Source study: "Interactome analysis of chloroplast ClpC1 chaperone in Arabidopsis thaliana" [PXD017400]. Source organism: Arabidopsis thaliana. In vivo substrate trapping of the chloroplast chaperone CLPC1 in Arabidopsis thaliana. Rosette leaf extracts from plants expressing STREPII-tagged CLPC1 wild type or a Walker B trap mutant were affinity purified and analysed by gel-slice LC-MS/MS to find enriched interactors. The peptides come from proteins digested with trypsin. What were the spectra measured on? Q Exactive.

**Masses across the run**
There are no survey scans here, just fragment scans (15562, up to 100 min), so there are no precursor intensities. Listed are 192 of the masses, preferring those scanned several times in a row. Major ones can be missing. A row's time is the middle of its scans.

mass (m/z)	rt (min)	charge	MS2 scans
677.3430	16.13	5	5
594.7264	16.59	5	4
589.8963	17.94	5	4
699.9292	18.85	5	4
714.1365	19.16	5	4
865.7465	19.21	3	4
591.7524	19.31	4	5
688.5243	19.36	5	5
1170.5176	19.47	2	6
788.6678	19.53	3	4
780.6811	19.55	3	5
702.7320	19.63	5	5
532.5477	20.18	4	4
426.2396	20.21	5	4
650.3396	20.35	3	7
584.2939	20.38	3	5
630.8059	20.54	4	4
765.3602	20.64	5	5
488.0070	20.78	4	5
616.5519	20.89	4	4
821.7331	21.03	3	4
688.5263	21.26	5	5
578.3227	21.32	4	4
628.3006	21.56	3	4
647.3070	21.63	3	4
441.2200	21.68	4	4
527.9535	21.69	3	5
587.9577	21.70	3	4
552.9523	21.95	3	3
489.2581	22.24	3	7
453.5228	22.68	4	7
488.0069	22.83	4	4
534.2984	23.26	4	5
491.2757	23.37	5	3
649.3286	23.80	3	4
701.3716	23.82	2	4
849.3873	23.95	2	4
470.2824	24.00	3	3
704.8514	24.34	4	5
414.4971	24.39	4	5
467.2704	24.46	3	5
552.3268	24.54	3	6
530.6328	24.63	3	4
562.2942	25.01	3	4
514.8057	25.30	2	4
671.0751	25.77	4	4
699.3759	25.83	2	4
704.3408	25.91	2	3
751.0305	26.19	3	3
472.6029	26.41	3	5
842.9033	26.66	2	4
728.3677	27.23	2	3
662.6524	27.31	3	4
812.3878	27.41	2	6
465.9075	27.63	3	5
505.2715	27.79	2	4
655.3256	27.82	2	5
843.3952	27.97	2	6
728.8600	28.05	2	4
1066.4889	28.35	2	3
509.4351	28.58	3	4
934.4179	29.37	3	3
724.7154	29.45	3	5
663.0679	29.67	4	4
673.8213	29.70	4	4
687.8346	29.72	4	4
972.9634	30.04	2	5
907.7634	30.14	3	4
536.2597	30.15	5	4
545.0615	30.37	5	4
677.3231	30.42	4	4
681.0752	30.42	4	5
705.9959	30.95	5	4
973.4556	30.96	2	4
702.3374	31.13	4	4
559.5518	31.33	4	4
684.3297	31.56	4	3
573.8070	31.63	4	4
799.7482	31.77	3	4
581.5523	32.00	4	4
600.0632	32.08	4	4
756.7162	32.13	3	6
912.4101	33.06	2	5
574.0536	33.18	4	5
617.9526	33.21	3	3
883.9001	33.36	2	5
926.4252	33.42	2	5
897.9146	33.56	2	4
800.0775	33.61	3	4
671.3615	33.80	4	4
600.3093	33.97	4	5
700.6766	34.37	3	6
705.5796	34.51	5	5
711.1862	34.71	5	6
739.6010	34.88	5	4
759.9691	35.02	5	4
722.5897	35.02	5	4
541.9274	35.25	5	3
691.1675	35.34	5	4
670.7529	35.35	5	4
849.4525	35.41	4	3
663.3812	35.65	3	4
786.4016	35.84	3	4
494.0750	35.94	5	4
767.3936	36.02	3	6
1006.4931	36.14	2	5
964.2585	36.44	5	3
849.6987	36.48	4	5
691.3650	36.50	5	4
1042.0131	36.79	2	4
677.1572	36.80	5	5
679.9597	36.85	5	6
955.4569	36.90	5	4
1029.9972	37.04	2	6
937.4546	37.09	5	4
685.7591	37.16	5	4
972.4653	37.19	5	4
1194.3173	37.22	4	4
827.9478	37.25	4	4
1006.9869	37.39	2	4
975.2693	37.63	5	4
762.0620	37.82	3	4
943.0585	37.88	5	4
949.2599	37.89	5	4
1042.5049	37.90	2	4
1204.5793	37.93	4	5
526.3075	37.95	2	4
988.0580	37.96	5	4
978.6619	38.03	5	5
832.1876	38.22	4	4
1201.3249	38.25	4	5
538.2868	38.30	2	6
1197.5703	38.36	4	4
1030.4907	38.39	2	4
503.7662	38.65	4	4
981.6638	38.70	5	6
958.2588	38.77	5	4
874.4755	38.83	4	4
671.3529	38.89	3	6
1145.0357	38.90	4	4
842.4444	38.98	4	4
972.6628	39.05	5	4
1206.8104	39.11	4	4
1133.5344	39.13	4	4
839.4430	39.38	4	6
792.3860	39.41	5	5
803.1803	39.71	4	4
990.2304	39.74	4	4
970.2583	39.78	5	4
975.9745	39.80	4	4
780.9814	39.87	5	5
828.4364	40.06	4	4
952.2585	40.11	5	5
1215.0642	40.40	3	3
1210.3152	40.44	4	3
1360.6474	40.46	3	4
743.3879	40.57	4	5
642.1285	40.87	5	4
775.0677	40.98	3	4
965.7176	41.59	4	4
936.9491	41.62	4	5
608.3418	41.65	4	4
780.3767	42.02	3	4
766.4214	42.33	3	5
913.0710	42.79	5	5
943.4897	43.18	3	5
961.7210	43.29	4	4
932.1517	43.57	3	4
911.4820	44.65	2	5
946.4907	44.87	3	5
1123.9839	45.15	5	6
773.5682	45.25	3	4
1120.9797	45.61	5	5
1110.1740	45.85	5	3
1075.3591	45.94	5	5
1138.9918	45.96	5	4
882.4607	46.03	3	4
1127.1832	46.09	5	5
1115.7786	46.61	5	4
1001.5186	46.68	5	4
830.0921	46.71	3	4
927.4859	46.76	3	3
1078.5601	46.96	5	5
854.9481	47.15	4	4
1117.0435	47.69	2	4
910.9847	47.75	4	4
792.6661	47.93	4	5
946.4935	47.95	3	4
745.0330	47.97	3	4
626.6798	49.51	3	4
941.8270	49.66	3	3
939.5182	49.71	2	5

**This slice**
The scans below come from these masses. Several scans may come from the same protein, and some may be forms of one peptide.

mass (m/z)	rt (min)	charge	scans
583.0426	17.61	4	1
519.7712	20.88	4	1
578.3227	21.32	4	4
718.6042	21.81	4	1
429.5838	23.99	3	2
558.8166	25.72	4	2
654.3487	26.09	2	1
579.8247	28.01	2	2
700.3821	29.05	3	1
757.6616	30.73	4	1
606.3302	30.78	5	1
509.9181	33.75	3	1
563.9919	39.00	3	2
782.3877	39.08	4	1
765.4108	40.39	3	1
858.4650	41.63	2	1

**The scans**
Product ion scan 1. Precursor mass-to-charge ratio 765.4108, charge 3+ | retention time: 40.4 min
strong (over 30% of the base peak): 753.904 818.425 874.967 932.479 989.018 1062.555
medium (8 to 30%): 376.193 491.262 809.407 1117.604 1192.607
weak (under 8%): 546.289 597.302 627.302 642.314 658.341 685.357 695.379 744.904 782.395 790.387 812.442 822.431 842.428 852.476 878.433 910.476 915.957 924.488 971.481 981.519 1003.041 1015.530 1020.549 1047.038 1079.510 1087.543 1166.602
What each peak is: 491.262 (y8++); 546.289 (b5+); 597.302 (y5+); 744.904 (y13-H2O++); 753.904 (y13++); 818.425 (y14++); 852.476 (y7+); 874.967 (y15++); 932.479 (y16++); 981.519 (y8+); 989.018 (y17++); 1062.555 (y18++); 1079.510 (y9-NH3+); 1192.607 (y10-NH3+)
Best hit: AVFLDLEPTVIDEVRTGTYR
Conf.: 0.90
Not ruled out: nothing close
From: Tubulin alpha-1 chain (TUBA1, P11139)

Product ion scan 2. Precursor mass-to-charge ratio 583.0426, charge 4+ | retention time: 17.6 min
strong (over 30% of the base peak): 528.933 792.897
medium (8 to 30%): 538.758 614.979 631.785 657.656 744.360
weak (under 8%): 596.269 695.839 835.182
What each peak is: 528.933 (y16+++); 538.758 (y11++); 596.269 (y12++); 631.785 (y13++); 657.656 (y20+++); 695.839 (y14++); 744.360 (y15++); 792.897 (y16++)
Best hit: GTSLESGIPPKADGSEGRPSSSGR
Conf.: 0.90
Not ruled out: nothing close
From: Brefeldin A-inhibited guanine nucleotide-exchange protein 5 (BIG5, F4IXW2)

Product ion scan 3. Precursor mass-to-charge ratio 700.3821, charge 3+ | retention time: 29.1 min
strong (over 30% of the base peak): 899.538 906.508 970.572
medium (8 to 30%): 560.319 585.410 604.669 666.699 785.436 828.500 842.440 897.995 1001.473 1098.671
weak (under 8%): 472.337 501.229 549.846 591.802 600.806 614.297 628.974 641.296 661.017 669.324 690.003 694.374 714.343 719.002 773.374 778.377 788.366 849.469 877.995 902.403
What each peak is: 501.229 (KEEN internal); 585.410 (y5+); 591.802 (b11-H2O++); 600.806 (b11++); 604.669 (y17+++); 666.699 (y18+++); 694.374 (precursor-H2O+++); 785.436 (y14++); 788.366 (b7+); 828.500 (y7+); 877.995 (y16++); 897.995 (y17-NH3++); 899.538 (y8+); 902.403 (b8+); 906.508 (y17++); 970.572 (y9+); 1001.473 (b9+); 1098.671 (y10+)
Best hit: TWGGKEENVKAAQDILLAR
Conf.: 0.99
Not ruled out: nothing close
From: Fructose-bisphosphate aldolase 1, chloroplastic (FBA1, Q9SJU4)

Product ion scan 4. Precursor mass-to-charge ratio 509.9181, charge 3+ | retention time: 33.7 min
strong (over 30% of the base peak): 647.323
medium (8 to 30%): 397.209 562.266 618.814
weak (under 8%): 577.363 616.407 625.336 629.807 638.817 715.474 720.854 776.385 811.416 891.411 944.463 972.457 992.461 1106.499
What each peak is: 397.209 (y5++); 562.266 (y8++); 618.814 (y9++); 638.817 (y10-NH3++); 647.323 (y10++); 720.854 (y11++); 776.385 (y5-NH3+); 891.411 (y6-NH3+); 992.461 (y7-NH3+); 1106.499 (y8-NH3+)
Best hit: SFGLNTDWREFR
Conf.: 0.90
Not ruled out: nothing close
From: F14M2.10 protein (F14M2.10, Q9LQ30)

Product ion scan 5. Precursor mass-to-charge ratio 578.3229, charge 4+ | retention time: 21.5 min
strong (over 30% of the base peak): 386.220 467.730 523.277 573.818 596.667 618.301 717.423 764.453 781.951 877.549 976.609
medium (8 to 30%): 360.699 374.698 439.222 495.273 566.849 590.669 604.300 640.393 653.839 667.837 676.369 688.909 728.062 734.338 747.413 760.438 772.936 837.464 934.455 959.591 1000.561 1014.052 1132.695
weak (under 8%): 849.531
What each peak is: 374.698 (b7++); 386.220 (b4+); 439.222 (b8++); 467.730 (b9++); 523.277 (b5+); 566.849 (y10++); 573.818 (precursor-H2O++++); 596.667 (y16+++); 618.301 (b12++); 640.393 (y11++); 667.837 (b13++); 676.369 (b19+++); 688.909 (y12++); 717.423 (y13++); 728.062 (y19+++); 747.413 (y6-NH3+); 764.453 (y6+); 772.936 (y14-H2O++); 781.951 (y14++); 837.464 (y15-NH3++); 877.549 (y7+); 934.455 (b9+); 959.591 (y8-NH3+); 976.609 (y8+); 1014.052 (b19++); 1132.695 (y10+)
Best hit: AGTRHPQEGPFGVVINRPLHK
Conf.: 0.99
Not ruled out: nothing close
From: F14M2.10 protein (F14M2.10, Q9LQ30)

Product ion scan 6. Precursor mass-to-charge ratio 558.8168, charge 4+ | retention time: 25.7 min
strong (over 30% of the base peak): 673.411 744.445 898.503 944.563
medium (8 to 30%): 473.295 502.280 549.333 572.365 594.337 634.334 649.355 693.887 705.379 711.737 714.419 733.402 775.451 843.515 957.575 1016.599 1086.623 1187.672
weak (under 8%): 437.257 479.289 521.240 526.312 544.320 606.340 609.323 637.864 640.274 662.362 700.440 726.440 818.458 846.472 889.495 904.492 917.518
What each peak is: 437.257 (b4+); 479.289 (y9++); 594.337 (y11++); 649.355 (y12-H2O++); 662.362 (b6+); 693.887 (y13++); 700.440 (y6+); 711.737 (y20+++); 733.402 (b7+); 846.472 (b8+); 889.495 (y17-H2O++); 898.503 (y17++); 917.518 (b9+); 957.575 (y9+); 1086.623 (y10+); 1187.672 (y11+)
Best hit: VISHPQALAQTEGSLNKLTPK
Conf.: 0.99
Not ruled out: nothing close
From: Arogenate dehydratase 5, chloroplastic (ADT5, Q9FNJ8)

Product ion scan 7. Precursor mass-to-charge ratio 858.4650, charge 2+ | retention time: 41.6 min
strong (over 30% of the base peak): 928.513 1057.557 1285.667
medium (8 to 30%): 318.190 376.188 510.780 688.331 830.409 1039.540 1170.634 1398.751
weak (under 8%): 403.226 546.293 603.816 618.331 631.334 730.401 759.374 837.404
What each peak is: 376.188 (FLD internal); 403.226 (y3+); 546.293 (b5+); 928.513 (y8+); 1039.540 (y9-H2O+); 1057.557 (y9+); 1170.634 (y10+); 1285.667 (y11+); 1398.751 (y12+)
Best hit: AVFLDLEPTVIDEVR
Conf.: 0.99
Not ruled out: nothing close
From: Tubulin alpha-1 chain (TUBA1, P11139)

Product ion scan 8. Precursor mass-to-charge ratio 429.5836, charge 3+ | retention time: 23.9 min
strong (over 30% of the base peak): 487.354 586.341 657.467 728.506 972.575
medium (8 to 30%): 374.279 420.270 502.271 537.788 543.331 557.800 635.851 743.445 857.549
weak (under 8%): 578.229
What each peak is: 374.279 (y3+); 420.270 (y8-H2O++); 487.354 (y4+); 543.331 (y10++); 657.467 (y6+); 728.506 (y7+); 857.549 (y8+); 972.575 (y9+)
Best hit: NSLDEAAVLVKK
Conf.: 0.99
Not ruled out: nothing close
From: F14M2.10 protein (F14M2.10, Q9LQ30)

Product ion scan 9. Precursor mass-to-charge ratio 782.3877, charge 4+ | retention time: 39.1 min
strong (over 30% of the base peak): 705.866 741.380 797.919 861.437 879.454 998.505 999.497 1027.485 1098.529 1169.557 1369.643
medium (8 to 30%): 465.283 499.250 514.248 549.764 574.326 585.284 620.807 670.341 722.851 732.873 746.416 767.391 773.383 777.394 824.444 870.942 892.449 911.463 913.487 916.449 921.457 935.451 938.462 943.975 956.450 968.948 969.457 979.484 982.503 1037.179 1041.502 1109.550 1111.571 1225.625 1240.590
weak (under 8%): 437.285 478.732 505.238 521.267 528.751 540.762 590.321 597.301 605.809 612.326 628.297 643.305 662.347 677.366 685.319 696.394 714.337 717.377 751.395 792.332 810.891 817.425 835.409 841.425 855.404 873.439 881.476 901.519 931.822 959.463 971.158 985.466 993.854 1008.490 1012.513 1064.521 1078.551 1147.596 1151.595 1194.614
What each peak is: 478.732 (b9++); 505.238 (b10-H2O++); 514.248 (b10++); 540.762 (b11-H2O++); 549.764 (b11++); 574.326 (y6+); 585.284 (b12++); 620.807 (b13++); 670.341 (y13++); 685.319 (b14++); 705.866 (y14++); 732.873 (y15-NH3++); 741.380 (y15++); 746.416 (y8+); 797.919 (y16++); 855.404 (b8+); 861.437 (y9+); 870.942 (y17-NH3++); 879.454 (y17++); 935.451 (y18-NH3++); 943.975 (y18++); 956.450 (b9+); 979.484 (y19++); 998.505 (y10+); 999.497 (a10+); 1008.490 (b20++); 1027.485 (b10+); 1098.529 (b11+); 1111.571 (y11+); 1169.557 (b12+); 1225.625 (y12+); 1240.590 (b13+); 1369.643 (b14+)
Best hit: AAIEAFHDTAAAAEYIAANNLHDTAAVASAR
Conf.: 0.99
Not ruled out: nothing close
From: Arogenate dehydratase 5, chloroplastic (ADT5, Q9FNJ8)

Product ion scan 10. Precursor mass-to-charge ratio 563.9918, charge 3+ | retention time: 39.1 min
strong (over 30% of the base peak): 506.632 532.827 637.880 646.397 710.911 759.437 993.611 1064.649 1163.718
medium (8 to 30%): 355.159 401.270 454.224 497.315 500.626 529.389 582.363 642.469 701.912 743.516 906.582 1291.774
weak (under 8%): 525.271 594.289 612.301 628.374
What each peak is: 497.315 (y8++); 506.632 (y13+++); 525.271 (PEQVA internal); 529.389 (y4+); 532.827 (y9++); 582.363 (y10++); 612.301 (PEQVAS internal); 637.880 (y11-NH3++); 642.469 (y5+); 646.397 (y11++); 701.912 (y12-H2O++); 710.911 (y12++); 743.516 (y6+); 759.437 (y13++); 906.582 (y7+); 993.611 (y8+); 1064.649 (y9+); 1163.718 (y10+); 1291.774 (y11+)
Best hit: ATPEQVASYTLKLLR
Conf.: 0.99
Not ruled out: nothing close
From: Fructose-bisphosphate aldolase 1, chloroplastic (FBA1, Q9SJU4)

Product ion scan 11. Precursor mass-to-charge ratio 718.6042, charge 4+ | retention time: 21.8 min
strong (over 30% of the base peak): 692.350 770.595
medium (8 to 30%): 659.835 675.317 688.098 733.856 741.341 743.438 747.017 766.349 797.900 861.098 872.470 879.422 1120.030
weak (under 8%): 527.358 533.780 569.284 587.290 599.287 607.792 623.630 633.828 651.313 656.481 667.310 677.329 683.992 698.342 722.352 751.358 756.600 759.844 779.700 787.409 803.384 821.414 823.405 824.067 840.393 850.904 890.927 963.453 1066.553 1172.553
What each peak is: none made
Best hit: unknown

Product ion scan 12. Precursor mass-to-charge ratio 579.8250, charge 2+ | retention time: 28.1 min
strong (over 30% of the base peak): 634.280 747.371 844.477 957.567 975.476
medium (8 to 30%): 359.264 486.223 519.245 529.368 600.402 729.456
Relative to scan 8, the neutral mass is about 128.09 Da lighter. Shifted by that mass: scan 8's y4+ to 359.264 (y3+ here), y6+ to 529.368 (y5+ here), y7+ to 600.402 (y6+ here), y8+ to 729.456 (y7+ here), y9+ to 844.477 (y8+ here).
What each peak is: 359.264 (y3+); 529.368 (y5+); 600.402 (y6+); 729.456 (y7+); 844.477 (y8+); 957.567 (y9+)
Best hit: NSLDEAAVLVK
Conf.: 0.99
Not ruled out: nothing close
From: F14M2.10 protein (F14M2.10, Q9LQ30)

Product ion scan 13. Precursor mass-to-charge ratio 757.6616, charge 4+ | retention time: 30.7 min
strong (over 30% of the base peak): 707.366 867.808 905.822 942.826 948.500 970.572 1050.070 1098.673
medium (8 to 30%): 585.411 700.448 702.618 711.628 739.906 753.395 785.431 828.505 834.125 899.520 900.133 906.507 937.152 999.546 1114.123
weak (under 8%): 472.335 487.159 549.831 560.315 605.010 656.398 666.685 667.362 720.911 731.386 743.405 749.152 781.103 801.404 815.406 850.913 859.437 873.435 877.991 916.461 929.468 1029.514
Compared with scan 3, this peptide measures about 928.49 Da heavier. Shared peaks include scan 3's y7+, y8+, y9+, y10+, y14++, y16++, y17++ and y18+++.
What each peak is: 549.831 (y10++); 585.411 (y5+); 656.398 (y12++); 666.685 (y18+++); 700.448 (y6+); 711.628 (y25++++); 720.911 (y13++); 739.906 (y26++++); 753.395 (precursor-NH3++++); 785.431 (y14++); 801.404 (b7+); 828.505 (y7+); 834.125 (y22+++); 867.808 (y23+++); 877.991 (y16++); 899.520 (y8+); 905.822 (y24+++); 906.507 (y17++); 948.500 (y25+++); 970.572 (y9+); 999.546 (y18++); 1029.514 (b18++); 1050.070 (y19++); 1098.673 (y10+); 1114.123 (y20++)
Best hit: ALQNTC(+57.02)LKTWGGKEENVKAAQDILLAR
Conf.: 0.99
Not ruled out: nothing close
From: Fructose-bisphosphate aldolase 1, chloroplastic (FBA1, Q9SJU4)

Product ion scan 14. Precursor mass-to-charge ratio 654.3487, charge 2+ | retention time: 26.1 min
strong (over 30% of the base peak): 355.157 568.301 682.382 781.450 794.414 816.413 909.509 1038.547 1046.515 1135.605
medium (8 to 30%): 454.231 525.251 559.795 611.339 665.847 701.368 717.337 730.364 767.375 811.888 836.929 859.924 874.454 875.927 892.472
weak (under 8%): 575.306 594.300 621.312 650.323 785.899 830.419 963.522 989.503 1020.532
Compared with scan 10, this peptide measures about 382.27 Da lighter. Moved by the same mass, divided by the ion's charge: scan 10's y8+ to 611.339 (y5+ here), y9+ to 682.382 (y6+ here), y10+ to 781.450 (y7+ here), y11+ to 909.509 (y8+ here), y13++ to 568.301 (y10++ here).
What each peak is: 454.231 (PEQV internal); 559.795 (y10-NH3++); 568.301 (y10++); 611.339 (y5+); 682.382 (y6+); 781.450 (y7+); 892.472 (y8-NH3+); 909.509 (y8+); 1020.532 (y9-H2O+); 1038.547 (y9+); 1135.605 (y10+)
Best hit: ATPEQVASYTLK
Conf.: 0.99
Not ruled out: nothing close
From: Fructose-bisphosphate aldolase 1, chloroplastic (FBA1, Q9SJU4)

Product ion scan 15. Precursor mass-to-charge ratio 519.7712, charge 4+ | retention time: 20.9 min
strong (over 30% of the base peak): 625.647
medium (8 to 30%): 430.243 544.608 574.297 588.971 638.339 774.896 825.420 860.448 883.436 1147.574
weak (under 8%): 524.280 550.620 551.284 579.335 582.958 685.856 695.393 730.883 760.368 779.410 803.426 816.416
Relative to scan 13, this peptide measures about 951.56 Da lighter. Moved by the same mass, divided by the ion's charge: scan 13's y19++ to 574.297 (y10++ here), y20++ to 638.339 (y11++ here), y23+++ to 550.620 (y14+++ here).
What each peak is: 550.620 (y14+++); 574.297 (y10++); 638.339 (y11++); 774.896 (y13++); 803.426 (y7+); 816.416 (y14-H2O++); 825.420 (y14++); 860.448 (y8+); 1147.574 (y10+)
Best hit: ALQNTC(+57.02)LKTWGGKEENVK
Conf.: 0.90
Not ruled out: nothing close
From: Fructose-bisphosphate aldolase 1, chloroplastic (FBA1, Q9SJU4)

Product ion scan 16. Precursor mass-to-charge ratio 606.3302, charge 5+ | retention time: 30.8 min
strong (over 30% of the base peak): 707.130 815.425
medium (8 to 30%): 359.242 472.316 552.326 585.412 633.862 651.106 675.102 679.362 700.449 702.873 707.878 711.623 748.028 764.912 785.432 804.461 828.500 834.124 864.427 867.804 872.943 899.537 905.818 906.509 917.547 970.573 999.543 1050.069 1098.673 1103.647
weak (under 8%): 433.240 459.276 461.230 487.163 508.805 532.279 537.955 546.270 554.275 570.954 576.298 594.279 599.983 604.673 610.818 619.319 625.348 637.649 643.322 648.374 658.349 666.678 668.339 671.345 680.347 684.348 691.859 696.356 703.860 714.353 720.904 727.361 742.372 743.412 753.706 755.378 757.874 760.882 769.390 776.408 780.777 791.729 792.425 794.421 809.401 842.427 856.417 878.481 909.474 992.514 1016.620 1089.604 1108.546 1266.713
Same neutral mass as scan 13, at another charge and at about the same time. The peaks in common include that scan's y10+, y14++, y17++, y18++, y19++, y22+++, y23+++ and y24+++.
What each peak is: 359.242 (y3+); 585.412 (y5+); 604.673 (y17+++); 700.449 (y6+); 780.777 (y21+++); 785.432 (y14++); 828.500 (y7+); 834.124 (y22+++); 867.804 (y23+++); 899.537 (y8+); 905.818 (y24+++); 906.509 (y17++); 970.573 (y9+); 999.543 (y18++); 1050.069 (y19++); 1098.673 (y10+)
Best hit: ALQNTC(+57.02)LKTWGGKEENVKAAQDILLAR
Conf.: 0.99
Not ruled out: nothing close
From: Fructose-bisphosphate aldolase 1, chloroplastic (FBA1, Q9SJU4)

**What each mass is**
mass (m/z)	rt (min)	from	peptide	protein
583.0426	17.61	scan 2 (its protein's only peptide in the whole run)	GTSLESGIPPKADGSEGRPSSSGR	BIG5 (rests on one peptide)
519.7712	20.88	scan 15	ALQNTC(+57.02)LKTWGGKEENVK	FBA1
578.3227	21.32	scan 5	AGTRHPQEGPFGVVINRPLHK	F14M2.10
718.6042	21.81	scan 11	unknown	-
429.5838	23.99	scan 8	NSLDEAAVLVKK	F14M2.10
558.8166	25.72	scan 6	VISHPQALAQTEGSLNKLTPK	ADT5
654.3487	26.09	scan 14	ATPEQVASYTLK	FBA1
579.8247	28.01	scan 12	NSLDEAAVLVK	F14M2.10
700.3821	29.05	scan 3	TWGGKEENVKAAQDILLAR	FBA1
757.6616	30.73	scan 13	ALQNTC(+57.02)LKTWGGKEENVKAAQDILLAR	FBA1
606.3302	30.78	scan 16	ALQNTC(+57.02)LKTWGGKEENVKAAQDILLAR	FBA1
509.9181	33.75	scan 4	SFGLNTDWREFR	F14M2.10
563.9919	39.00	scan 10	ATPEQVASYTLKLLR	FBA1
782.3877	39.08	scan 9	AAIEAFHDTAAAAEYIAANNLHDTAAVASAR	ADT5
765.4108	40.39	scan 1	AVFLDLEPTVIDEVRTGTYR	TUBA1
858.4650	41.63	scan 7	AVFLDLEPTVIDEVR	TUBA1

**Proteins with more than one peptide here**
- Scans 1 and 7: 2 peptides of Tubulin alpha-1 chain (TUBA1, P11139). These scans cover residues 65-84 of its 450 residues.
- Scans 3, 10, 13, 14, 15 and 16: 5 peptides of Fructose-bisphosphate aldolase 1, chloroplastic (FBA1, Q9SJU4). These scans cover residues 282-296 and 341-367 of its 399 residues.
- Scans 4, 5, 8 and 12: 4 peptides of F14M2.10 protein (F14M2.10, Q9LQ30). These scans cover residues 108-119, 180-200 and 258-269 of its 341 residues.
- Scans 6 and 9: 2 peptides of Arogenate dehydratase 5, chloroplastic (ADT5, Q9FNJ8). These scans cover residues 224-275 of its 425 residues.